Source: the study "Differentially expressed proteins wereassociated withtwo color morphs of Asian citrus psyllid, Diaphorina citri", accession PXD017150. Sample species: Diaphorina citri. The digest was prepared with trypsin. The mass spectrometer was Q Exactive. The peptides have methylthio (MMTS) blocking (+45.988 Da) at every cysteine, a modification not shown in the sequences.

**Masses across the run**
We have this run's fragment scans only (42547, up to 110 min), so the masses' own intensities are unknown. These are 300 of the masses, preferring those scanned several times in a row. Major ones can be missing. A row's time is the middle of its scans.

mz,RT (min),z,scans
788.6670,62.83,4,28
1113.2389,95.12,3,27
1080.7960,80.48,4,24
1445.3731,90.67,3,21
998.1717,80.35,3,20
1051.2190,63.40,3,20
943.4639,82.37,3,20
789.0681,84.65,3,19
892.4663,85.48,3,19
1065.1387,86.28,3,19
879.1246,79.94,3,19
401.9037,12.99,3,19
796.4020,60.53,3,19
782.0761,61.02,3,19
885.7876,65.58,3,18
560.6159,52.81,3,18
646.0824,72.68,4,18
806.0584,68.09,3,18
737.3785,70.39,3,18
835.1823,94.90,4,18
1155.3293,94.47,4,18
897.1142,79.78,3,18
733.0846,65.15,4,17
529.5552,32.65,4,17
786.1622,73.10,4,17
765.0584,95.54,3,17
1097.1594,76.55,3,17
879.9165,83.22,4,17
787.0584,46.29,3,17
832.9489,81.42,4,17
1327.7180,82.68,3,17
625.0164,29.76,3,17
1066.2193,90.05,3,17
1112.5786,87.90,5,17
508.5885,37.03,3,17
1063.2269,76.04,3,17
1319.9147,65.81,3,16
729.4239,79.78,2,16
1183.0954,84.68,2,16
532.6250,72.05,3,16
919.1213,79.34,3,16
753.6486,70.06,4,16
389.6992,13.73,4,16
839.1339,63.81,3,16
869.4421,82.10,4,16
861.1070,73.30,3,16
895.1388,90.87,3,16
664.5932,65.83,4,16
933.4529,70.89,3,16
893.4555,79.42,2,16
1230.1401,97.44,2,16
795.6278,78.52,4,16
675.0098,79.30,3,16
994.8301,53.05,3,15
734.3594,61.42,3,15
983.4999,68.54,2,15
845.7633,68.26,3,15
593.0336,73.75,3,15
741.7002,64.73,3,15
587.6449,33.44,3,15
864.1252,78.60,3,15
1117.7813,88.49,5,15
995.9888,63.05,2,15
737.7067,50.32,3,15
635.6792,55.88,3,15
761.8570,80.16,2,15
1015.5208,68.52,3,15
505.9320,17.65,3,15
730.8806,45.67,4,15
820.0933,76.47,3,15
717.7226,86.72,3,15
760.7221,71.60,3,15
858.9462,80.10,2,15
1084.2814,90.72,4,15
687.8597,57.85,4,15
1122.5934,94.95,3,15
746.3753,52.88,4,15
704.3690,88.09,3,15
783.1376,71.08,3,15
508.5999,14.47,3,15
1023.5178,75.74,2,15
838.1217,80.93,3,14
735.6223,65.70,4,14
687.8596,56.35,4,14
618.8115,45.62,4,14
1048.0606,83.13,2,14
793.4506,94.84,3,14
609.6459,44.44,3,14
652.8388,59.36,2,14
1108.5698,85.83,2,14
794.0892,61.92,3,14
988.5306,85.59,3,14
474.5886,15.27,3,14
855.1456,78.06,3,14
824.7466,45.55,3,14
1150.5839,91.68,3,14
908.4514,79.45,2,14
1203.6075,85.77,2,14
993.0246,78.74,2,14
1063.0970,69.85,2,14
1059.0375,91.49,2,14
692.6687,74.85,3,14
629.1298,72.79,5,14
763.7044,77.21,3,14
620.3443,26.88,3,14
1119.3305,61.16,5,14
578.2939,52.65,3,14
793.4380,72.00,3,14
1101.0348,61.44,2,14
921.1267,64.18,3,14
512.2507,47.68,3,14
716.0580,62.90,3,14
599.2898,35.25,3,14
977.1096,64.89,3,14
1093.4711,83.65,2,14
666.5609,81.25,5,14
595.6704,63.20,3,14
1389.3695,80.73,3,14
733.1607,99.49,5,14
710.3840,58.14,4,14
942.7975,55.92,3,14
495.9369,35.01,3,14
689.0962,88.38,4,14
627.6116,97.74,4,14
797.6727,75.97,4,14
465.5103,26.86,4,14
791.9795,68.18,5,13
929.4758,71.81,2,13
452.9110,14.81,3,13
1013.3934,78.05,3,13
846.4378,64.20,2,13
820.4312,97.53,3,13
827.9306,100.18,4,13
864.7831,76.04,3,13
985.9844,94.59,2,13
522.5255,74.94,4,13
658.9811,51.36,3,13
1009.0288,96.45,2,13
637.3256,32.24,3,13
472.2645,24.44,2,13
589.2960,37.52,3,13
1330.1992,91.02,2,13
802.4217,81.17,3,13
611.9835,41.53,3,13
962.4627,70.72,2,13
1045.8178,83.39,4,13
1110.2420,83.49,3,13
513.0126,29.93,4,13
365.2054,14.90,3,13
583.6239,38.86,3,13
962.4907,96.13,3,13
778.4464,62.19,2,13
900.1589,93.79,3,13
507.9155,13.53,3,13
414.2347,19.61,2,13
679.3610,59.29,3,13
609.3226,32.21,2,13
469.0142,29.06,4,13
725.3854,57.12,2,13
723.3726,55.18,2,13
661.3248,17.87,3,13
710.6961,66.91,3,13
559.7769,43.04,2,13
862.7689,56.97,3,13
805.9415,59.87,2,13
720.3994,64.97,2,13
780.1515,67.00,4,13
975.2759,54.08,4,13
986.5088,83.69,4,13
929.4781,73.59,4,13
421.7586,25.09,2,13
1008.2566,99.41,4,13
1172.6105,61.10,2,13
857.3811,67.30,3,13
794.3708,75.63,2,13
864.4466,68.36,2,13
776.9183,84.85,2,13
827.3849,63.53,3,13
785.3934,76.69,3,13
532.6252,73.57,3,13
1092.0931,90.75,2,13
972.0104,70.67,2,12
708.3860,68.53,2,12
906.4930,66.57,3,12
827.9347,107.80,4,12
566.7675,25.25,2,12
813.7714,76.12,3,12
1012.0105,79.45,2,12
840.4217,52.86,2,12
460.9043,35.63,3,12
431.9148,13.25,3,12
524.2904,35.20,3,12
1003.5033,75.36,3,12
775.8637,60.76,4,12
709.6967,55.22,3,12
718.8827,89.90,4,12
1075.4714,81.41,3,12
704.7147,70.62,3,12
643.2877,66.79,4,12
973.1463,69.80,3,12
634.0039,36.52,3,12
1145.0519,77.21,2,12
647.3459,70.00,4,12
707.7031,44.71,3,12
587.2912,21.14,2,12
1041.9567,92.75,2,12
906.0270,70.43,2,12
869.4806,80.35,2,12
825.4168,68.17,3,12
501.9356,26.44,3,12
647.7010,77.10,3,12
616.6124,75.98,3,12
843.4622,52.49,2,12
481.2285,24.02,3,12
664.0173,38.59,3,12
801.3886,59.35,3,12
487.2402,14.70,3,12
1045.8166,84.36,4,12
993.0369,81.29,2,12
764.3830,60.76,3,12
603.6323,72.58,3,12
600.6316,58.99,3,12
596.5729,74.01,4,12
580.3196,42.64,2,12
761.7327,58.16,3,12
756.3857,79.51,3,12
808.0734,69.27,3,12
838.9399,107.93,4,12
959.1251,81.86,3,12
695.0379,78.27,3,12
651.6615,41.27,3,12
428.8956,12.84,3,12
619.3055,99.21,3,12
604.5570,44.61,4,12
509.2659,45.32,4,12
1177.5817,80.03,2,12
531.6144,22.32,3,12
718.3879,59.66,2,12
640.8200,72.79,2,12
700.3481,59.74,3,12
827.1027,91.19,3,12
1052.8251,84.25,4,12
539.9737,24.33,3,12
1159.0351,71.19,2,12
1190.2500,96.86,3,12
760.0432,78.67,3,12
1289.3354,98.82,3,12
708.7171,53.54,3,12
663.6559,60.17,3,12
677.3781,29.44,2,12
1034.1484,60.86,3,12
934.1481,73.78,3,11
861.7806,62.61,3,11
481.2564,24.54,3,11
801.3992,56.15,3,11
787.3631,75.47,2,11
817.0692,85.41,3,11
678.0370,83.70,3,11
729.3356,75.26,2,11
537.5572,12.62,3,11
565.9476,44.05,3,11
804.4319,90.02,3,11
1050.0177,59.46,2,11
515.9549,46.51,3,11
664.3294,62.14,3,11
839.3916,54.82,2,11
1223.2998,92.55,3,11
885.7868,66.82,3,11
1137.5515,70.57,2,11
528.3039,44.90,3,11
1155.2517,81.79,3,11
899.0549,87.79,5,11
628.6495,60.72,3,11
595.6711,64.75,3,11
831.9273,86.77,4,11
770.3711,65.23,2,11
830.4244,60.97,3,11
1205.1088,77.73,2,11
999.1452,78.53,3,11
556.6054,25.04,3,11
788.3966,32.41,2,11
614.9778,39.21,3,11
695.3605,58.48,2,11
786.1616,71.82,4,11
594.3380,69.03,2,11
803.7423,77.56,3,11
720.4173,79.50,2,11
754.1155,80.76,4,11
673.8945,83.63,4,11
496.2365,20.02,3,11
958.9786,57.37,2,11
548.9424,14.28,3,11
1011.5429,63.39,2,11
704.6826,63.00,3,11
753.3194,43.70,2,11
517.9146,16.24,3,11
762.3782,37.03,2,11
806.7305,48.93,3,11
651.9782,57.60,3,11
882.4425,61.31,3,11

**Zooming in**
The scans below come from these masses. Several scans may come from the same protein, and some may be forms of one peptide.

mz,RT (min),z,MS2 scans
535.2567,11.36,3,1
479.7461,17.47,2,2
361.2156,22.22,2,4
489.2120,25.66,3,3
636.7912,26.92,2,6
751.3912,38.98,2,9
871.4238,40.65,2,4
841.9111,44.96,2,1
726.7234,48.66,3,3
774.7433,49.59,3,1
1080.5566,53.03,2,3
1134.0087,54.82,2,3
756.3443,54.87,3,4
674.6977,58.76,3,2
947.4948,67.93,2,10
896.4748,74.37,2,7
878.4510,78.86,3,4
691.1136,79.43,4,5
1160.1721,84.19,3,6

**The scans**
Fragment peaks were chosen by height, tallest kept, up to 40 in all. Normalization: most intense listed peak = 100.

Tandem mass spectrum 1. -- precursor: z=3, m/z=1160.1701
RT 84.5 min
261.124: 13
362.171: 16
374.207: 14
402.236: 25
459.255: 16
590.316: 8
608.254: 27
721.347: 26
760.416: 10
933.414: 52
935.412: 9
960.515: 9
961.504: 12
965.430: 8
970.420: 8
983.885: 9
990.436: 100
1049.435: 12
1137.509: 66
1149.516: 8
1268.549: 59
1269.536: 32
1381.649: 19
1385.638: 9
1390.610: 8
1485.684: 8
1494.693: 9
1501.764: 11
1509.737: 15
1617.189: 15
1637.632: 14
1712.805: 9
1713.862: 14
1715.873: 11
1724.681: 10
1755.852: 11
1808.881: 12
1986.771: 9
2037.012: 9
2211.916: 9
Fragment ions: int. PY = 261.124; b3 = 362.171; int. PYL = 374.207; y4 = 402.236; y5 = 459.255; y6 = 608.254; y7 = 721.347; y9 = 933.414; b17-H2O++ = 983.885; y10 = 990.436; b18++ = 1049.435; y11 = 1137.509; y12 = 1268.549; y13 = 1381.649; y14 = 1494.693; b14 = 1637.632; b15 = 1724.681
Best match: VFDCSLEQTNMHGESPYLIMFGPDICGPGTK (90%)
Source protein: Calreticulin (LOC103507061, A0A3Q0IT49)

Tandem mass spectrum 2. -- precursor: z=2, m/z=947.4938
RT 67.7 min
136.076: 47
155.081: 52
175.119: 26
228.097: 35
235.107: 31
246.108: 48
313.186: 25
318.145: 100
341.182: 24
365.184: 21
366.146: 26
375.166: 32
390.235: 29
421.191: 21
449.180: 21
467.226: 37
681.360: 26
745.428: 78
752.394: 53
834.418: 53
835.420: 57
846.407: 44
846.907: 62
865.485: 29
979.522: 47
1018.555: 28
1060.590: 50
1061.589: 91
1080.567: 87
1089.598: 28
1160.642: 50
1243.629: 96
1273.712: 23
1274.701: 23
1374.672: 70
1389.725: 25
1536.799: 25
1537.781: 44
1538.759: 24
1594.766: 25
Fragment ions: b3-H2O = 228.097; b3 = 246.108; b4-H2O = 341.182; y4 = 390.235; y8 = 834.418; y10 = 1060.590; y12 = 1273.712
Best match: SGTIFDNVLITDDIATAK (90%)
Source protein: Calreticulin (LOC103507061, A0A3Q0IT49)

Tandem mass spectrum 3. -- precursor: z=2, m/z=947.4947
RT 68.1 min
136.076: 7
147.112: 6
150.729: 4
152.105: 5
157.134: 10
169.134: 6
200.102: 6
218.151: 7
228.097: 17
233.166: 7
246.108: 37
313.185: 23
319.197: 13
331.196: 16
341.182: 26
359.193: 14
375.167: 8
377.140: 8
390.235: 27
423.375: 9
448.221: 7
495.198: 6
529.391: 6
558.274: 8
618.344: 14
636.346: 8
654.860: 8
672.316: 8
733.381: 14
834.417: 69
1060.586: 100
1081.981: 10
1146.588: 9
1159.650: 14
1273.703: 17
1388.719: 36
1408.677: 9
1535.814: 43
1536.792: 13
Same precursor as scan 2 and at about the same time. The peaks in common include scan 2's b3, y4, y8 and y12.
Fragment ions: y1 = 147.112; y2 = 218.151; b3-H2O = 228.097; b3 = 246.108; y3 = 319.197; a4 = 331.196; b4-H2O = 341.182; b4 = 359.193; y4 = 390.235; y6 = 618.344; y7 = 733.381; y8 = 834.417; b10 = 1060.586; y11 = 1159.650; y12 = 1273.703; y13 = 1388.719; y14 = 1535.814
Best match: SGTIFDNVLITDDIATAK (99%)
Source protein: Calreticulin (LOC103507061, A0A3Q0IT49)

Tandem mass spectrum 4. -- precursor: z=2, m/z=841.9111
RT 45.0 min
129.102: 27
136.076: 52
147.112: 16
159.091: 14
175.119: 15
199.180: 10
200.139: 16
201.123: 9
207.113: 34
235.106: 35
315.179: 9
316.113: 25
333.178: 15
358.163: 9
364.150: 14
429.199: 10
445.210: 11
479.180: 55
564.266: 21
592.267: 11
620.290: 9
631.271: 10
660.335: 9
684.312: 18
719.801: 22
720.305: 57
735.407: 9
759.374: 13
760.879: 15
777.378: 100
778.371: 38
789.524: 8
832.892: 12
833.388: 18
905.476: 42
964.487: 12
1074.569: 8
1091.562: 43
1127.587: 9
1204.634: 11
Fragment ions: y1-H2O = 129.102; immonium Y = 136.076; y1 = 147.112; immonium W = 159.091; a2 = 207.113; b2 = 235.106; int. WK = 315.179; int. AED = 316.113; y3 = 333.178; int. EDI = 358.163; b3 = 364.150; int. AEDI = 429.199; b7-NH3++ = 445.210; b4 = 479.180; a5 = 564.266; b5 = 592.267; int. PAFEGE = 631.271; y11++ = 660.335; y7-H2O = 759.374; y7 = 777.378; parent-H2O++ = 832.892; parent-NH3++ = 833.388; y8 = 905.476; y9 = 1091.562; y10 = 1204.634
Best match: YAEDIWKPAFEGEK (99%)
Source protein: Calreticulin (LOC103507061, A0A3Q0IT49)

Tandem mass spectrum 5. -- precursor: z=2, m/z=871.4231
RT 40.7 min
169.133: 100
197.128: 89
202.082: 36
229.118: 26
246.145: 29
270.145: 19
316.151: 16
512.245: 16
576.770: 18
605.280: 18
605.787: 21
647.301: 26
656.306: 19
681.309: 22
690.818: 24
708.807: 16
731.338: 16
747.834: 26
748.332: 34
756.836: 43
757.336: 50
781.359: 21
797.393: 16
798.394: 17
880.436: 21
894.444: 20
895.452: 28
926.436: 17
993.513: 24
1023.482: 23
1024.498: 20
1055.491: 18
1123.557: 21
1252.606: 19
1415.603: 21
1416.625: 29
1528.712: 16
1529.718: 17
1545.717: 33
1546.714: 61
Fragment ions: a2 = 169.133; b2 = 197.128; y2-NH3 = 229.118; y2 = 246.145; y3-NH3 = 316.151; b8 = 880.436; b9 = 993.513; y14 = 1545.717
Best match: VPPGTQHYIEEGTSNL (90%)
Source protein: Pollen-specific leucine-rich repeat extensin-like protein 2 (LOC103505110, A0A3Q0IJE5)

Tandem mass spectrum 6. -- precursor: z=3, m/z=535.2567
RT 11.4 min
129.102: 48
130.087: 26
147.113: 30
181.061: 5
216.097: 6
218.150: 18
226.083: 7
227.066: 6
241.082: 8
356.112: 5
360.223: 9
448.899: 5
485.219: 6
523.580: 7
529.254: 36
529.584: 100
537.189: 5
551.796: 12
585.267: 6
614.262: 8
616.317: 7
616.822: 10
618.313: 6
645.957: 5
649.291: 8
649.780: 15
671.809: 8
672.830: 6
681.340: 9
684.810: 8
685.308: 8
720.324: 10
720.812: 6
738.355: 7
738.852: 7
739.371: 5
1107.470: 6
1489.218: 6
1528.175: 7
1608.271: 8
Fragment ions: y1-H2O = 129.102; y1-NH3 = 130.087; y1 = 147.113; a2 = 216.097; y2 = 218.150; b2-H2O = 226.083; b2-NH3 = 227.066; b3-NH3 = 356.112; y4 = 360.223; b8-NH3++ = 485.219; parent-H2O+++ = 529.254; parent-NH3+++ = 529.584; y10++ = 551.796; b10-NH3++ = 614.262; y11++ = 616.317; y11++ isotope = 616.822; y6 = 618.313; b11-H2O++ = 649.291; b11-NH3++ = 649.780; b12-H2O++ = 684.810; b12-H2O++ isotope = 685.308; b13-H2O++ = 720.324; b13-NH3++ = 720.812; y13++ = 738.355; y13++ isotope = 738.852
Best match: QDEEERKAEEAAAK (99%)
Source protein: Calreticulin (LOC103507061, A0A3Q0IT49)

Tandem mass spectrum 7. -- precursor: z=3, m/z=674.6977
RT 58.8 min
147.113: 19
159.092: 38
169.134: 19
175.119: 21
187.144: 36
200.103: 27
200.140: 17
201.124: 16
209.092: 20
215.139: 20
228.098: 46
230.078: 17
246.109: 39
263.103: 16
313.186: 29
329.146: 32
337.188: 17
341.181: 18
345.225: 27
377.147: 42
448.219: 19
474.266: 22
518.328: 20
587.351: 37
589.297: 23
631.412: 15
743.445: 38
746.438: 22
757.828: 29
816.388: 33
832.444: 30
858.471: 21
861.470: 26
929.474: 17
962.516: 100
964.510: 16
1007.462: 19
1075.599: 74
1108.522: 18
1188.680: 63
Relative to scan 3, the neutral mass is about 128.10 Da heavier. Recurring here: scan 3's b3 and y1. Shifted by that mass: that scan's y4 to 518.328 (y5 here), y6 to 746.438 (y7 here), y7 to 861.470 (y8 here), y8 to 962.516 (y9 here).
Fragment ions: y1 = 147.113; int. TI-CO = 187.144; int. AK = 200.140; int. TI = 215.139; b3-H2O = 228.098; int. DN = 230.078; b3 = 246.109; int. FD = 263.103; int. DNV = 329.146; b4-H2O = 341.181; int. FDN = 377.147; y5 = 518.328; y6 = 631.412; y7 = 746.438; b8-H2O = 816.388; y15++ = 832.444; y8 = 861.470; b9-H2O = 929.474; y9 = 962.516; y10 = 1075.599; y11 = 1188.680
Best match: SGTIFDNVLITDDIATAKK (99%)
Source protein: Calreticulin (LOC103507061, A0A3Q0IT49)

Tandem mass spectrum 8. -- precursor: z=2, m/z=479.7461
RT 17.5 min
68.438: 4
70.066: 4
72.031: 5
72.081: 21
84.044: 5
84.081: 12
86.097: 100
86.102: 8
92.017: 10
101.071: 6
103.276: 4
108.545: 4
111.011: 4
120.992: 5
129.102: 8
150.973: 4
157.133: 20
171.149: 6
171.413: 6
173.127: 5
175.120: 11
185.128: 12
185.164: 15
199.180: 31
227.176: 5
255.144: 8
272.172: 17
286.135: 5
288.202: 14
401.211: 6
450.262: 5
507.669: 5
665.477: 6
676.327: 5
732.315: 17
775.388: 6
Fragment ions: immonium P = 70.066; immonium E-H2O = 84.044; immonium L/I = 86.097; y1 = 175.120; a2 = 199.180; b2 = 227.176; y2-NH3 = 255.144; y2 = 272.172; y3 = 401.211; y6 = 732.315
Best match: LLSEDEPR (98%)
Source protein: Pollen-specific leucine-rich repeat extensin-like protein 2 (LOC103505110, A0A3Q0IJE5)

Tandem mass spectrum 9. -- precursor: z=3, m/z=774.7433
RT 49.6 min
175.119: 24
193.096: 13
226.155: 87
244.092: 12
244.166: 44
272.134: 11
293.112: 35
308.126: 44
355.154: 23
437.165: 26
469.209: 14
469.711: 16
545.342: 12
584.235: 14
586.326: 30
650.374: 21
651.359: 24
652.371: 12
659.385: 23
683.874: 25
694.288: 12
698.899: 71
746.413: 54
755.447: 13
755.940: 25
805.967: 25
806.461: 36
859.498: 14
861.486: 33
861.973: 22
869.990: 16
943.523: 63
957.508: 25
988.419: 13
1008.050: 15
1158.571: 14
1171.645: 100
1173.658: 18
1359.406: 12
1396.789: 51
Fragment ions: y1 = 175.119; int. PK = 226.155; int. YE = 293.112; b3 = 308.126; b4 = 437.165; y5 = 545.342; b5 = 584.235; y11++ = 586.326; y12++ = 650.374; y6 = 659.385; b6-H2O = 694.288; y13++ = 698.899; y7 = 746.413; y14++ = 755.447; y15++ = 805.967; y8 = 859.498; y16-NH3++ = 861.486; y16++ = 869.990; y17++ = 943.523; y18++ = 1008.050; y11 = 1171.645; y13 = 1396.789
Best match: SGYEFQTLPKPTNLSNSAVLR (99%)
Source protein: Pollen-specific leucine-rich repeat extensin-like protein 2 (LOC103505110, A0A3Q0IJE5)

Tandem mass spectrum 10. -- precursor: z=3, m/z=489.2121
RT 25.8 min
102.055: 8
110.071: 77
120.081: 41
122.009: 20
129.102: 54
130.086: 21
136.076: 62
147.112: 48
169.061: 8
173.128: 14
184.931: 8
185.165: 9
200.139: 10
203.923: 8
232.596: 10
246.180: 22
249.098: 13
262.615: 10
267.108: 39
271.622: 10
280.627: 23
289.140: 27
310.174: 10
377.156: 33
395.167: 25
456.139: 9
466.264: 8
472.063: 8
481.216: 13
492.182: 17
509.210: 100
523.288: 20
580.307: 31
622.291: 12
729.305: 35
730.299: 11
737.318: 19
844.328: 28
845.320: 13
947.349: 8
Fragment ions: immonium E = 102.055; immonium H = 110.071; y1-H2O = 129.102; y1-NH3 = 130.086; immonium Y = 136.076; y1 = 147.112; y2 = 246.180; b2-H2O = 249.098; b2 = 267.108; b3-H2O = 377.156; b3 = 395.167; y4 = 466.264; a4 = 481.216; b4-NH3 = 492.182; b4 = 509.210; y5 = 523.288; y6 = 580.307; b5 = 622.291; y7 = 729.305; b6 = 737.318; y8 = 844.328
Best match: HEQNIDCGGGYVK (99%)
Source protein: Calreticulin (LOC103507061, A0A3Q0IT49)

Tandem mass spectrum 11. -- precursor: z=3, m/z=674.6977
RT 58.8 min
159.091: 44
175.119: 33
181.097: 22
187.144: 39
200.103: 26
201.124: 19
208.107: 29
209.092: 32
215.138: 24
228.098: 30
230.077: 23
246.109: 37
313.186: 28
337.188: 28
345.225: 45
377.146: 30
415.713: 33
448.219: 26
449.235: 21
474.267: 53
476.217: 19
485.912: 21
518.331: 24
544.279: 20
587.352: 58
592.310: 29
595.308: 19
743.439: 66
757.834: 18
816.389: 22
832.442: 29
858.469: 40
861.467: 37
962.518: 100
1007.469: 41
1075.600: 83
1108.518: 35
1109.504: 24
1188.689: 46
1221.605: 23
Same precursor as scan 7 and at about the same time. The peaks in common include scan 7's b3, y5, y8, y9, y10, y11 and y15++.
Fragment ions: b3-H2O = 228.098; b3 = 246.109; int. FDN = 377.146; int. FDNV = 476.217; y5 = 518.331; b8-H2O = 816.389; y15++ = 832.442; y8 = 861.467; y9 = 962.518; y10 = 1075.600; y11 = 1188.689
Best match: SGTIFDNVLITDDIATAKK (90%)
Source protein: Calreticulin (LOC103507061, A0A3Q0IT49)

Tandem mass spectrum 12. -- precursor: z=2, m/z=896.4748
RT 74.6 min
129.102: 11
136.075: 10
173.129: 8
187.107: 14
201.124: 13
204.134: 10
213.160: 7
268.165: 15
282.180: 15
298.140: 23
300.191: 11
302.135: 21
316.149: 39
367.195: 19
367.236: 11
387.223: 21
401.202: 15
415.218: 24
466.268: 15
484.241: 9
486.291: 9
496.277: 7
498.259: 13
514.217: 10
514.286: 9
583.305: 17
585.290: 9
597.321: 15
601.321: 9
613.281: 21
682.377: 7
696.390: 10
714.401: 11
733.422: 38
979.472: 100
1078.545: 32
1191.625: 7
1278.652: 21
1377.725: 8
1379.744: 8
Fragment ions: y1-H2O = 129.102; immonium Y = 136.075; a2 = 173.129; y2-NH3 = 187.107; b2 = 201.124; y2 = 204.134; int. LV = 213.160; int. PGI = 268.165; int. VSL-H2O = 282.180; b3-H2O = 298.140; int. VSL = 300.191; int. SDV = 302.135; b3 = 316.149; y3 = 367.195; int. PGIV = 367.236; a4 = 387.223; int. SDVV = 401.202; b4 = 415.218; y4 = 466.268; a5 = 486.291; b5-H2O = 496.277; int. PCPGI = 514.217; b5 = 514.286; b6-H2O = 583.305; b6 = 601.321; int. PCPGIV = 613.281; b7-H2O = 696.390; b7 = 714.401; y7 = 733.422; y9 = 979.472; y10 = 1078.545; y11 = 1191.625; y12 = 1278.652; y13 = 1377.725
Best match: LSDVVSLVPCPGIVYGK (99%)
Source protein: Transitional endoplasmic reticulum ATPase-like (LOC113465407, A0A3Q0IHN5)

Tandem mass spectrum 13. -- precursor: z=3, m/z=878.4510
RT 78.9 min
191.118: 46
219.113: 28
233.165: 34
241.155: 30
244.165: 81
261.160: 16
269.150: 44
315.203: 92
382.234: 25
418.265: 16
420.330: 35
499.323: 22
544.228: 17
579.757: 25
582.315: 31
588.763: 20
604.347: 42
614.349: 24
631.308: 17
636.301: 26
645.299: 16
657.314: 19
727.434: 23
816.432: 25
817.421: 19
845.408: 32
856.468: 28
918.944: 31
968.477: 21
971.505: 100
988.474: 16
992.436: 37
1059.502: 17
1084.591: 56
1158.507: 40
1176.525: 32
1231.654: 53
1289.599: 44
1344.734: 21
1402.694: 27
Fragment ions: a2 = 191.118; b2 = 219.113; int. IF-CO = 233.165; y2 = 244.165; int. IF = 261.160; y3 = 315.203; y5 = 499.323; b11-H2O++ = 579.757; b11++ = 588.763; y6 = 614.349; b12-H2O++ = 636.301; b12++ = 645.299; y7 = 727.434; y8 = 856.468; y9 = 971.505; b9 = 992.436; b19-NH3++ = 1059.502; y10 = 1084.591; b11-H2O = 1158.507; b11 = 1176.525; y11 = 1231.654; b12 = 1289.599; y12 = 1344.734; b13 = 1402.694
Best match: AFEEADKNSPSIIFIDELDAIAPK (99%)
Source protein: Transitional endoplasmic reticulum ATPase-like (LOC113465407, A0A3Q0IHN5)

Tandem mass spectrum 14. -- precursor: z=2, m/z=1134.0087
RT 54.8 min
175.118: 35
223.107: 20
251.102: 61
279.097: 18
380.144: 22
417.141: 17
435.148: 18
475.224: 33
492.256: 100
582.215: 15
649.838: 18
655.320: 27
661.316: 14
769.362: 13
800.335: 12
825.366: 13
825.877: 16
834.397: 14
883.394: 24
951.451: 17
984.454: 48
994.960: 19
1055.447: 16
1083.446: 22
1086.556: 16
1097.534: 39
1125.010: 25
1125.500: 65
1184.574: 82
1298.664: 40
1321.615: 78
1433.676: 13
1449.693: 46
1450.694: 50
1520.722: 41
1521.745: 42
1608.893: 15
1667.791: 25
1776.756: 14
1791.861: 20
Fragment ions: y1 = 175.118; a2 = 251.102; b2 = 279.097; b4-H2O = 435.148; y4-NH3 = 475.224; y4 = 492.256; b5-H2O = 582.215; y5 = 655.320; y11++ = 661.316; y6 = 769.362; b7-H2O = 800.335; y14-NH3++ = 825.877; y14++ = 834.397; y7 = 883.394; y16++ = 951.451; y8 = 984.454; y17++ = 994.960; b9 = 1083.446; y9 = 1097.534; parent-H2O++ = 1125.010; parent-NH3++ = 1125.500; y10 = 1184.574; y11 = 1321.615; y12 = 1449.693; y12 isotope = 1450.694; y13 = 1520.722; y14 = 1667.791
Best match: DYSSFFAQHSLTNNYPGYR (99%)
Source protein: Pollen-specific leucine-rich repeat extensin-like protein 2 (LOC103505110, A0A3Q0IJE5)

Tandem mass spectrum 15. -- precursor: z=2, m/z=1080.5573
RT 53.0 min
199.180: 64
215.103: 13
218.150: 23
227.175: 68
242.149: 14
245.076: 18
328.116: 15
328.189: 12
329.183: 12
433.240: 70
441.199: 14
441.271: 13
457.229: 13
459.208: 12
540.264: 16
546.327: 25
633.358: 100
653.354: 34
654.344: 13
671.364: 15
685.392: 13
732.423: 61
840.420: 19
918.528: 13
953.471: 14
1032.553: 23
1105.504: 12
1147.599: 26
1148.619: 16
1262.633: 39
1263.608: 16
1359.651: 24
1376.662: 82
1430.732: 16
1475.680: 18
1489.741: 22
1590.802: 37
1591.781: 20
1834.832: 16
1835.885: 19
Fragment ions: a2 = 199.180; int. VD = 215.103; y2 = 218.150; b2 = 227.175; int. DE = 245.076; int. IVD = 328.189; y3-NH3 = 329.183; y4 = 433.240; b4 = 441.271; int. IVDE = 457.229; int. DETI = 459.208; y5 = 546.327; y6 = 633.358; b6-H2O = 653.354; b6 = 671.364; y7 = 732.423; y9 = 918.528; y10 = 1032.553; y11 = 1147.599; y12 = 1262.633; y13-NH3 = 1359.651; y13 = 1376.662; y14 = 1489.741; y15 = 1590.802; y17 = 1834.832
Best match: LIVDETINDDNSVVSLSQAK (99%)
Source protein: Transitional endoplasmic reticulum ATPase-like (LOC113465407, A0A3Q0IHN5)

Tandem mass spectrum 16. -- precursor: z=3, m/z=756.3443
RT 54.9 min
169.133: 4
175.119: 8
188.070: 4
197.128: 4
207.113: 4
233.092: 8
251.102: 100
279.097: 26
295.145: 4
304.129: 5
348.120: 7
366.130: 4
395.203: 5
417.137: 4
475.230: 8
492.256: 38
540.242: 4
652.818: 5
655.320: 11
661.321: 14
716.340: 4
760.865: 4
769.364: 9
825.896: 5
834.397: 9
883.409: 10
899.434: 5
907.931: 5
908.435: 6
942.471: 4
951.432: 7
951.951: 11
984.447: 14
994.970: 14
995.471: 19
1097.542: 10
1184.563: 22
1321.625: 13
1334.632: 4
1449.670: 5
The same neutral mass as scan 14, at another charge and at about the same time. Shared peaks include that scan's y8, y9, y10, y11, y11++, y12, y14++ and y17++.
Fragment ions: y1 = 175.119; a2 = 251.102; b2 = 279.097; int. FF = 295.145; b3-H2O = 348.120; b3 = 366.130; y3 = 395.203; y4-NH3 = 475.230; y4 = 492.256; y5 = 655.320; y11++ = 661.321; y12-H2O++ = 716.340; y13++ = 760.865; y6 = 769.364; y14-NH3++ = 825.896; y14++ = 834.397; y7 = 883.409; y15-NH3++ = 899.434; y15++ = 907.931; y15++ isotope = 908.435; y8 = 984.447; y17++ = 994.970; y17++ isotope = 995.471; y9 = 1097.542; y10 = 1184.563; y11 = 1321.625; y12 = 1449.670
Best match: DYSSFFAQHSLTNNYPGYR (99%)
Source protein: Pollen-specific leucine-rich repeat extensin-like protein 2 (LOC103505110, A0A3Q0IJE5)

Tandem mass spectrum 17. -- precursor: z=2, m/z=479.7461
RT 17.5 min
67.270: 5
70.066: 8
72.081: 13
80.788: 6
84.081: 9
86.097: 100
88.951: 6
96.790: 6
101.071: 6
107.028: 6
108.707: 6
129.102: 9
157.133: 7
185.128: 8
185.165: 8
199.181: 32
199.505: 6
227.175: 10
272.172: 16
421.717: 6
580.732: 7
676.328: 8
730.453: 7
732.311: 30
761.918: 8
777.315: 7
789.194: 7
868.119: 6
Same precursor as scan 8 and at about the same time. The peaks in common include that scan's b2, y2 and y6.
Fragment ions: immonium P = 70.066; immonium L/I = 86.097; a2 = 199.181; b2 = 227.175; y2 = 272.172; y6 = 732.311
Best match: LLSEDEPR (70%)
Source protein: Pollen-specific leucine-rich repeat extensin-like protein 2 (LOC103505110, A0A3Q0IJE5), if the peptide is right

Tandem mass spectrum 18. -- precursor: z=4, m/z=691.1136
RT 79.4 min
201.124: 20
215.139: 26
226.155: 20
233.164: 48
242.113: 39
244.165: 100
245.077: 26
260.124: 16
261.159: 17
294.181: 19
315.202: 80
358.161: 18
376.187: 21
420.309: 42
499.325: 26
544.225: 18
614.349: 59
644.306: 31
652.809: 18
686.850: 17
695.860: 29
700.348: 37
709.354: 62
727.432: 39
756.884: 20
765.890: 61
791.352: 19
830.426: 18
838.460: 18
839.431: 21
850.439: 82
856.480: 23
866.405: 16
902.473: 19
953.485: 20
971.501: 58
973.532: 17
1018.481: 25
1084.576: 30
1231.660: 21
Relative to scan 13, this peptide measures about 128.09 Da heavier. Recurring here: scan 13's y3, y5, y6, y7, y8, y9, y10 and y11. Shifted by that mass, divided by the ion's charge: that scan's b11++ to 652.809 (b12++ here), b12++ to 709.354 (b13++ here).
Fragment ions: int. SI = 201.124; y2-H2O = 226.155; int. IF-CO = 233.164; y2 = 244.165; int. DE = 245.077; int. IF = 261.159; y3 = 315.202; int. IDE = 358.161; int. FID = 376.187; y5 = 499.325; y6 = 614.349; b12-NH3++ = 644.306; b12++ = 652.809; parent-NH3++++ = 686.850; b13-H2O++ = 700.348; b13++ = 709.354; y7 = 727.432; b14-H2O++ = 756.884; b14++ = 765.890; b7 = 791.352; b15-H2O++ = 830.426; y8-H2O = 838.460; b15++ = 839.431; y8 = 856.480; b17++ = 953.485; y9 = 971.501; y10 = 1084.576; y11 = 1231.660
Best match: KAFEEADKNSPSIIFIDELDAIAPK (99%)
Source protein: Transitional endoplasmic reticulum ATPase-like (LOC113465407, A0A3Q0IHN5)

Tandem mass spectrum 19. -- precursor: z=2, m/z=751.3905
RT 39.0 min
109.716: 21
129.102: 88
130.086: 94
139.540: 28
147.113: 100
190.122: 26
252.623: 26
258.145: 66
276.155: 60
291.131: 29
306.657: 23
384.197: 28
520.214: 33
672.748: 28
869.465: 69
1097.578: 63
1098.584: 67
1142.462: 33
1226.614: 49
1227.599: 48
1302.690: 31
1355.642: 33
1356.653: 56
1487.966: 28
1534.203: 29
Fragment ions: no ion series assigned
Best match: not identified

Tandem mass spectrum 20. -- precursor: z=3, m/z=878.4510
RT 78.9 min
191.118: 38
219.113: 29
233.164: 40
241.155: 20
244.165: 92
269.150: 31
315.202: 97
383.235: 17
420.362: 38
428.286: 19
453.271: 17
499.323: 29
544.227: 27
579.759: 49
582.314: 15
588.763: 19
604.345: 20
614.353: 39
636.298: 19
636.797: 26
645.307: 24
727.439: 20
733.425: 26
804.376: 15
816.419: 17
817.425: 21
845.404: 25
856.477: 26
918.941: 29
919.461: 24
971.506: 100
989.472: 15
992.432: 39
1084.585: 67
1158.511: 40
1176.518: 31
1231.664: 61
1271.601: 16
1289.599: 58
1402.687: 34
The same precursor as scan 13 and at about the same time. Recurring here: scan 13's y3, y5, y6, y7, y8, y9, y10 and y11.
Fragment ions: a2 = 191.118; b2 = 219.113; y2 = 244.165; y3 = 315.202; y4 = 428.286; y5 = 499.323; b11-H2O++ = 579.759; b11++ = 588.763; y6 = 614.353; b12-H2O++ = 636.298; b12-NH3++ = 636.797; b12++ = 645.307; y7 = 727.439; y8 = 856.477; y9 = 971.506; b9 = 992.432; y10 = 1084.585; b11-H2O = 1158.511; b11 = 1176.518; y11 = 1231.664; b12-H2O = 1271.601; b12 = 1289.599; b13 = 1402.687
Best match: AFEEADKNSPSIIFIDELDAIAPK (99%)
Source protein: Transitional endoplasmic reticulum ATPase-like (LOC113465407, A0A3Q0IHN5)

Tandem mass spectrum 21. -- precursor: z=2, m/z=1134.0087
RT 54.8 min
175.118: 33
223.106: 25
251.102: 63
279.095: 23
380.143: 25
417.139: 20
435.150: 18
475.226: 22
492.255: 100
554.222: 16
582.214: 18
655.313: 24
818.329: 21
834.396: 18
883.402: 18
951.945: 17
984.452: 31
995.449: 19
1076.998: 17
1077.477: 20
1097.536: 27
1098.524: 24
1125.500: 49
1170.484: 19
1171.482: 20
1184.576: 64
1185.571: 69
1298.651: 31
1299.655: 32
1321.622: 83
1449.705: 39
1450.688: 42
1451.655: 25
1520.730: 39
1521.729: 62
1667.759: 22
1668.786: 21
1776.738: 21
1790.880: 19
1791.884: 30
The same precursor as scan 14 and at about the same time. Shared peaks include scan 14's y7, y8, y9, y10, y11, y12, y13 and y14++.
Fragment ions: y1 = 175.118; a2 = 251.102; b2 = 279.095; b4-H2O = 435.150; y4-NH3 = 475.226; y4 = 492.255; b5-H2O = 582.214; y5 = 655.313; b7 = 818.329; y14++ = 834.396; y7 = 883.402; y8 = 984.452; y9 = 1097.536; parent-NH3++ = 1125.500; b10 = 1170.484; b10 isotope = 1171.482; y10 = 1184.576; y10 isotope = 1185.571; y11 = 1321.622; y12 = 1449.705; y13 = 1520.730; y13 isotope = 1521.729
Best match: DYSSFFAQHSLTNNYPGYR (99%)
Source protein: Pollen-specific leucine-rich repeat extensin-like protein 2 (LOC103505110, A0A3Q0IJE5)

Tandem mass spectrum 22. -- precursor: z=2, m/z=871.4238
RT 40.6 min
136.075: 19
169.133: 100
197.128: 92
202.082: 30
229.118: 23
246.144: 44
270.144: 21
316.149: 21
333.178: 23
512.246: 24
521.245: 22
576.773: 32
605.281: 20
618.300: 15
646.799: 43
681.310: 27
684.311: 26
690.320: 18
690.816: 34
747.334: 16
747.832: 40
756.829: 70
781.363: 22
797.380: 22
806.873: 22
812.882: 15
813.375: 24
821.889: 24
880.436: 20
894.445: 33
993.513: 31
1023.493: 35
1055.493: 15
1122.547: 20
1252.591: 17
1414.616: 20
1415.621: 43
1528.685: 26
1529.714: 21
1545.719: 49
The same precursor as scan 5 and at about the same time. Shared peaks include that scan's b2, b8, b9, y2 and y14.
Fragment ions: immonium Y = 136.075; a2 = 169.133; b2 = 197.128; int. SN = 202.082; y2-NH3 = 229.118; y2 = 246.144; y3-NH3 = 316.149; y3 = 333.178; int. PGTQH = 521.245; int. PPGTQH = 618.300; int. PGTQHY = 684.311; y15-H2O++ = 812.882; y15-NH3++ = 813.375; y15++ = 821.889; b8 = 880.436; b9 = 993.513; b10 = 1122.547; y14-NH3 = 1528.685; y14 = 1545.719
Best match: VPPGTQHYIEEGTSNL (90%)
Source protein: Pollen-specific leucine-rich repeat extensin-like protein 2 (LOC103505110, A0A3Q0IJE5)

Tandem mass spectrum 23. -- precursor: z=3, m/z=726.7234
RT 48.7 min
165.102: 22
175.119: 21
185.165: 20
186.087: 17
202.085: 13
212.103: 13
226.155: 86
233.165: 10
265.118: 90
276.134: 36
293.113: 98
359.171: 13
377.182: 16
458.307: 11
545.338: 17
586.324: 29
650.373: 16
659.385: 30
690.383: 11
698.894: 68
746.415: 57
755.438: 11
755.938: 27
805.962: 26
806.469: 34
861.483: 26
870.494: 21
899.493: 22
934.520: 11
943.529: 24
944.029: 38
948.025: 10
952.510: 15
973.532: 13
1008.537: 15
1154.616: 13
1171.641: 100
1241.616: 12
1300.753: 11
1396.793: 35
Relative to scan 9, the neutral mass is about 144.06 Da lighter. The peaks in common include that scan's y11, y11++, y12++, y13, y13++, y14++, y15++ and y17++. Shifted by that mass: scan 9's b4 to 293.113 (b2 here).
Fragment ions: y1 = 175.119; int. PK = 226.155; a2 = 265.118; int. FQ = 276.134; b2 = 293.113; int. FQT-H2O = 359.171; int. FQT = 377.182; y4 = 458.307; y5 = 545.338; y11++ = 586.324; y12++ = 650.373; y6 = 659.385; y13-NH3++ = 690.383; y13++ = 698.894; y7 = 746.415; y14++ = 755.438; y15++ = 805.962; y15++ isotope = 806.469; y16-NH3++ = 861.483; y17-H2O++ = 934.520; y17++ = 943.529; y17++ isotope = 944.029; y9 = 973.532; y11-NH3 = 1154.616; y11 = 1171.641; y13 = 1396.793
Best match: YEFQTLPKPTNLSNSAVLR (99%)
Source protein: Pollen-specific leucine-rich repeat extensin-like protein 2 (LOC103505110, A0A3Q0IJE5)

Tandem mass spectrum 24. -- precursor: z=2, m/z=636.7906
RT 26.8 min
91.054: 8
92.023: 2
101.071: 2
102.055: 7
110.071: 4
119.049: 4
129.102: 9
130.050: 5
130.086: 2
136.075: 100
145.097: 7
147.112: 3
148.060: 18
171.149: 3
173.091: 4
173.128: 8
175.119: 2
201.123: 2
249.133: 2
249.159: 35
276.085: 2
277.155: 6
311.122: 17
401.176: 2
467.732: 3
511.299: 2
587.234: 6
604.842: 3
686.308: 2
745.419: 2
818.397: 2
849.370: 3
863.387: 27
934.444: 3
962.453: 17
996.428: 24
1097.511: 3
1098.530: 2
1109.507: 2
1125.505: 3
Fragment ions: immonium E = 102.055; y1-H2O = 130.050; immonium Y = 136.075; y1 = 148.060; a2 = 249.159; b2 = 277.155; y2 = 311.122; int. DRE = 401.176; b7 = 863.387; b8 = 962.453; y8 = 996.428; y9 = 1109.507
Best match: YIADREDVYE (99%)
Source protein: Acyl carrier protein (LOC103524065, A0A1S3DTN0)

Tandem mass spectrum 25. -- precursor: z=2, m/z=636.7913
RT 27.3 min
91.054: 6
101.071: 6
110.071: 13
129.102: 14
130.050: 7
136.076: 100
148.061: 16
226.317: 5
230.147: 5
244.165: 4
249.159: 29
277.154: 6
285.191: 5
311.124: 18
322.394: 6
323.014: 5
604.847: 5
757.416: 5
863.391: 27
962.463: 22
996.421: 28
The same precursor as scan 24. Shared peaks include scan 24's b2, b7, b8, y1, y2 and y8.
Fragment ions: y1-H2O = 130.050; immonium Y = 136.076; y1 = 148.061; a2 = 249.159; b2 = 277.154; y2 = 311.124; b7 = 863.391; b8 = 962.463; y8 = 996.421
Best match: YIADREDVYE (90%)
Source protein: Acyl carrier protein (LOC103524065, A0A1S3DTN0)

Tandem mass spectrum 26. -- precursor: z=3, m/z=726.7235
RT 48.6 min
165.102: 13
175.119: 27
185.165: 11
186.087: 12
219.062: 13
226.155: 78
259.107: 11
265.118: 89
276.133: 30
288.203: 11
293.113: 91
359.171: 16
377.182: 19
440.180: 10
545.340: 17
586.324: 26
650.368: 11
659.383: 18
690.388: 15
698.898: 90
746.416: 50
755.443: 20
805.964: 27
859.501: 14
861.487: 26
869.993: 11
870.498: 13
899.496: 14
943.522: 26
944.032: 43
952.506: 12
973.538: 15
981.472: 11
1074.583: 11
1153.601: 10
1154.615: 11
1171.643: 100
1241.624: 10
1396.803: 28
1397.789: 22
The same precursor as scan 23 and at about the same time. Recurring here: scan 23's y11, y11++, y12++, y13, y13++, y14++, y15++ and y17++.
Fragment ions: y1 = 175.119; int. PK = 226.155; a2 = 265.118; int. FQ = 276.133; y2 = 288.203; b2 = 293.113; int. FQT-H2O = 359.171; int. FQT = 377.182; b3 = 440.180; y5 = 545.340; y11++ = 586.324; y12++ = 650.368; y6 = 659.383; y13-NH3++ = 690.388; y13++ = 698.898; y7 = 746.416; y14++ = 755.443; y15++ = 805.964; y8 = 859.501; y16-NH3++ = 861.487; y16++ = 869.993; y16++ isotope = 870.498; y17++ = 943.522; y17++ isotope = 944.032; y9 = 973.538; y10 = 1074.583; y11-NH3 = 1154.615; y11 = 1171.643; y13 = 1396.803
Best match: YEFQTLPKPTNLSNSAVLR (99%)
Source protein: Pollen-specific leucine-rich repeat extensin-like protein 2 (LOC103505110, A0A3Q0IJE5)

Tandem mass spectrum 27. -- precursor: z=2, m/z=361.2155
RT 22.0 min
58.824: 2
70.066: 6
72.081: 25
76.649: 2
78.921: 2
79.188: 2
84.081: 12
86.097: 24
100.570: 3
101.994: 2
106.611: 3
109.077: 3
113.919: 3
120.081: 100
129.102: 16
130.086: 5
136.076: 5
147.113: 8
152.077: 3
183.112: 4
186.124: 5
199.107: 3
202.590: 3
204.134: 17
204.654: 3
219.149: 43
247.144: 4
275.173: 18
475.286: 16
Fragment ions: immonium V = 72.081; immonium K-NH3 = 84.081; immonium L/I = 86.097; immonium F = 120.081; y1-H2O = 129.102; y1-NH3 = 130.086; y1 = 147.113; y2-H2O = 186.124; y2 = 204.134; a2 = 219.149; b2 = 247.144; y3 = 275.173; y5 = 475.286
Best match: FVLSAGK (98%)
Source protein: Calreticulin (LOC103507061, A0A3Q0IT49)

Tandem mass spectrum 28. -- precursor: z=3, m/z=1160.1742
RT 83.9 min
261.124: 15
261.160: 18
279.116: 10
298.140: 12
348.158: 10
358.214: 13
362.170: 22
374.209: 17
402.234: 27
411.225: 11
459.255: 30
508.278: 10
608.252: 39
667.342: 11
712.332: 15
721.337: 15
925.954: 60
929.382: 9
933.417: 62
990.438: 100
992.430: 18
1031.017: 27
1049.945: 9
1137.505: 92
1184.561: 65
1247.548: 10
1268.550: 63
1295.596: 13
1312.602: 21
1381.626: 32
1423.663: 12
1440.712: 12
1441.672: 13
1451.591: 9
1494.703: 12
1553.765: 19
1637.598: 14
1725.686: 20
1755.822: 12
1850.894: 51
The same precursor as scan 1. Shared peaks include that scan's y6, y7, y9, y10, y11, y12, y13 and y14.
Fragment ions: int. PY = 261.124; int. MF = 279.116; int. SPY = 348.158; int. LIM = 358.214; b3 = 362.170; int. PYL = 374.209; y4 = 402.234; y5 = 459.255; y6 = 608.252; y7 = 721.337; y9 = 933.417; y10 = 990.438; y11 = 1137.505; y23-NH3++ = 1247.548; y12 = 1268.550; y13 = 1381.626; y14 = 1494.703
Best match: VFDCSLEQTNMHGESPYLIMFGPDICGPGTK (90%)
Source protein: Calreticulin (LOC103507061, A0A3Q0IT49)

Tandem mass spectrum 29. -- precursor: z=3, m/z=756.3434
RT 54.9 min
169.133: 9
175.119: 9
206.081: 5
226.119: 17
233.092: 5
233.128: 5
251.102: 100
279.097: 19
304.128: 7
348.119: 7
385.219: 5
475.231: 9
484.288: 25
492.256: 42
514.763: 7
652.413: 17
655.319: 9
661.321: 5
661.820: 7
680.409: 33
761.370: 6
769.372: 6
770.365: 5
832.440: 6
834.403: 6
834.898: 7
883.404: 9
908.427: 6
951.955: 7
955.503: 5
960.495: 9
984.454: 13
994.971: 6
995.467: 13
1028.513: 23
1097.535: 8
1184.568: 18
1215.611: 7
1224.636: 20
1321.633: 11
Same precursor as scan 16 and at about the same time. Shared peaks include scan 16's y7, y8, y9, y10, y11, y11++, y14++ and y17++.
Fragment ions: y1 = 175.119; a2 = 251.102; b2 = 279.097; b3-H2O = 348.119; y4-NH3 = 475.231; y4 = 492.256; y5 = 655.319; y11++ = 661.321; y11++ isotope = 661.820; y14++ = 834.403; y14++ isotope = 834.898; y7 = 883.404; y8 = 984.454; y17++ = 994.971; y17++ isotope = 995.467; y9 = 1097.535; y10 = 1184.568; y11 = 1321.633
Best match: DYSSFFAQHSLTNNYPGYR (99%)
Source protein: Pollen-specific leucine-rich repeat extensin-like protein 2 (LOC103505110, A0A3Q0IJE5)

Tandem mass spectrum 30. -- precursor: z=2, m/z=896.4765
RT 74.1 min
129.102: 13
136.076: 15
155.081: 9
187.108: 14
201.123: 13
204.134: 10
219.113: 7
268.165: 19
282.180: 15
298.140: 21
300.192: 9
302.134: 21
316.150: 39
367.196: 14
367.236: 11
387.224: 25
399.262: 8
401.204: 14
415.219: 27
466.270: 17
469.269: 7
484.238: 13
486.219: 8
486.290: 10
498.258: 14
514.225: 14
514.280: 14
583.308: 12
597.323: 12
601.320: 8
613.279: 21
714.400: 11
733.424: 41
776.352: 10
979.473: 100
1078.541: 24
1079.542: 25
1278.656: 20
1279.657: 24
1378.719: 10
Same precursor as scan 12. Shared peaks include scan 12's b7, y2, y3, y4, y7, y9, y10 and y12.
Fragment ions: y1-H2O = 129.102; immonium Y = 136.076; int. PG = 155.081; y2-NH3 = 187.108; b2 = 201.123; y2 = 204.134; int. PGI = 268.165; int. VSL-H2O = 282.180; b3-H2O = 298.140; int. VSL = 300.192; int. SDV = 302.134; b3 = 316.150; y3 = 367.196; int. PGIV = 367.236; a4 = 387.224; int. VVSL = 399.262; int. SDVV = 401.204; b4 = 415.219; y4 = 466.270; a5 = 486.290; b5 = 514.280; b6-H2O = 583.308; b6 = 601.320; int. PCPGIV = 613.279; b7 = 714.400; y7 = 733.424; y9 = 979.473; y10 = 1078.541; y10 isotope = 1079.542; y12 = 1278.656; y12 isotope = 1279.657
Best match: LSDVVSLVPCPGIVYGK (99%)
Source protein: Transitional endoplasmic reticulum ATPase-like (LOC113465407, A0A3Q0IHN5)

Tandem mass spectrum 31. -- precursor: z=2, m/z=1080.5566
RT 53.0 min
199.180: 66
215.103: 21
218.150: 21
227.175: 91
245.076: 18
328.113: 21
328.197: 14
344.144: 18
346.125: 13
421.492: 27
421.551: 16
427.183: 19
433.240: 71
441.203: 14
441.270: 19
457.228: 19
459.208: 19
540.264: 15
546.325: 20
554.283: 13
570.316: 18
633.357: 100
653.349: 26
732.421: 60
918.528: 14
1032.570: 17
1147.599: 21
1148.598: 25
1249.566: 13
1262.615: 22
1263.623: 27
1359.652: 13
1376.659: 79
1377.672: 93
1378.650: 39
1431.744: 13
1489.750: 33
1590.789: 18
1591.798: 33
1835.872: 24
Same precursor as scan 15 and at about the same time. The peaks in common include that scan's y7, y9, y10, y11, y12, y13, y14 and y15.
Fragment ions: a2 = 199.180; int. VD = 215.103; y2 = 218.150; b2 = 227.175; int. DE = 245.076; int. DET-H2O = 328.113; y3-H2O = 328.197; int. VDE = 344.144; int. DET = 346.125; y4 = 433.240; b4 = 441.270; int. IVDE = 457.228; int. DETI = 459.208; y5 = 546.325; b5 = 570.316; y6 = 633.357; b6-H2O = 653.349; y7 = 732.421; y9 = 918.528; y10 = 1032.570; y11 = 1147.599; y11 isotope = 1148.598; y12 = 1262.615; y12 isotope = 1263.623; y13-NH3 = 1359.652; y13 = 1376.659; y13 isotope = 1377.672; y14 = 1489.750; y15 = 1590.789; y15 isotope = 1591.798
Best match: LIVDETINDDNSVVSLSQAK (99%)
Source protein: Transitional endoplasmic reticulum ATPase-like (LOC113465407, A0A3Q0IHN5)

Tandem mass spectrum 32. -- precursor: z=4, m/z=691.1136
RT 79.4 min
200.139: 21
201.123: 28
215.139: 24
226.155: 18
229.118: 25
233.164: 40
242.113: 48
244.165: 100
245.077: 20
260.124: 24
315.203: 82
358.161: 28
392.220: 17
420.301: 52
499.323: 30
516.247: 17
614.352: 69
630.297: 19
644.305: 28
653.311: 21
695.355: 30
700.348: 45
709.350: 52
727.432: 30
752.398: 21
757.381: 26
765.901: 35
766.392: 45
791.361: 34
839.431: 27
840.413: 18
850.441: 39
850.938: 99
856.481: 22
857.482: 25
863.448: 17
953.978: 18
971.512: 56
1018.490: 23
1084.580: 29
Same precursor as scan 18 and at about the same time. Recurring here: scan 18's y2, y3, y5, y6, y7, y8, y9 and y10.
Fragment ions: b2 = 200.139; int. SI = 201.123; y2-H2O = 226.155; int. ID = 229.118; y2 = 244.165; int. DE = 245.077; y3 = 315.203; int. IDE = 358.161; y5 = 499.323; y6 = 614.352; b12-NH3++ = 644.305; b13-H2O++ = 700.348; b13++ = 709.350; y7 = 727.432; b14-NH3++ = 757.381; b14++ = 765.901; b7 = 791.361; b15++ = 839.431; y8 = 856.481; y9 = 971.512; y10 = 1084.580
Best match: KAFEEADKNSPSIIFIDELDAIAPK (99%)
Source protein: Transitional endoplasmic reticulum ATPase-like (LOC113465407, A0A3Q0IHN5)

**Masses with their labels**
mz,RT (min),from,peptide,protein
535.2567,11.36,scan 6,QDEEERKAEEAAAK,Calreticulin (A0A3Q0IT49)
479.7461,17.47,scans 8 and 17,LLSEDEPR,Pollen-specific leucine-rich repeat extensin-like protein 2 (A0A3Q0IJE5)
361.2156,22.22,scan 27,FVLSAGK,Calreticulin (A0A3Q0IT49)
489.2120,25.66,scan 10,HEQNIDCGGGYVK,Calreticulin (A0A3Q0IT49)
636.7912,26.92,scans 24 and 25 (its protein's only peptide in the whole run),YIADREDVYE,Acyl carrier protein (A0A1S3DTN0) (rests on one peptide)
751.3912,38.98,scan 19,no label,-
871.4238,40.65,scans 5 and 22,VPPGTQHYIEEGTSNL,Pollen-specific leucine-rich repeat extensin-like protein 2 (A0A3Q0IJE5)
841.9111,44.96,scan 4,YAEDIWKPAFEGEK,Calreticulin (A0A3Q0IT49)
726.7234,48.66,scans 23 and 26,YEFQTLPKPTNLSNSAVLR,Pollen-specific leucine-rich repeat extensin-like protein 2 (A0A3Q0IJE5)
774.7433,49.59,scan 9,SGYEFQTLPKPTNLSNSAVLR,Pollen-specific leucine-rich repeat extensin-like protein 2 (A0A3Q0IJE5)
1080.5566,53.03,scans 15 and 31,LIVDETINDDNSVVSLSQAK,Transitional endoplasmic reticulum ATPase-like (A0A3Q0IHN5)
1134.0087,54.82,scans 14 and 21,DYSSFFAQHSLTNNYPGYR,Pollen-specific leucine-rich repeat extensin-like protein 2 (A0A3Q0IJE5)
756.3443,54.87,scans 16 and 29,DYSSFFAQHSLTNNYPGYR,Pollen-specific leucine-rich repeat extensin-like protein 2 (A0A3Q0IJE5)
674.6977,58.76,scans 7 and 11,SGTIFDNVLITDDIATAKK,Calreticulin (A0A3Q0IT49)
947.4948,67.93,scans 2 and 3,SGTIFDNVLITDDIATAK,Calreticulin (A0A3Q0IT49)
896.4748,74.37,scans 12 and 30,LSDVVSLVPCPGIVYGK,Transitional endoplasmic reticulum ATPase-like (A0A3Q0IHN5)
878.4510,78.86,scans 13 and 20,AFEEADKNSPSIIFIDELDAIAPK,Transitional endoplasmic reticulum ATPase-like (A0A3Q0IHN5)
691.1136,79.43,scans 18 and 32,KAFEEADKNSPSIIFIDELDAIAPK,Transitional endoplasmic reticulum ATPase-like (A0A3Q0IHN5)
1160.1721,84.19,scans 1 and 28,VFDCSLEQTNMHGESPYLIMFGPDICGPGTK,Calreticulin (A0A3Q0IT49)

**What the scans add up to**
- Scans 1, 2, 3, 4, 6, 7, 10, 11, 27 and 28: 7 peptides of Calreticulin (LOC103507061, A0A3Q0IT49). These scans cover residues 23-29, 73-116, 297-329 and 335-348 of its 379 residues.
- Scans 5, 8, 9, 14, 16, 21, 22, 23, 26 and 29: 5 peptides of Pollen-specific leucine-rich repeat extensin-like protein 2 (LOC103505110, A0A3Q0IJE5). These scans cover residues 28-56 and 162-196 of its 196 residues. Scan 17 may belong here too.
- Scans 12, 13, 15, 18, 20, 30, 31 and 32: 4 peptides of Transitional endoplasmic reticulum ATPase-like (LOC113465407, A0A3Q0IHN5). These scans cover residues 20-39, 90-106 and 182-206 of its 291 residues.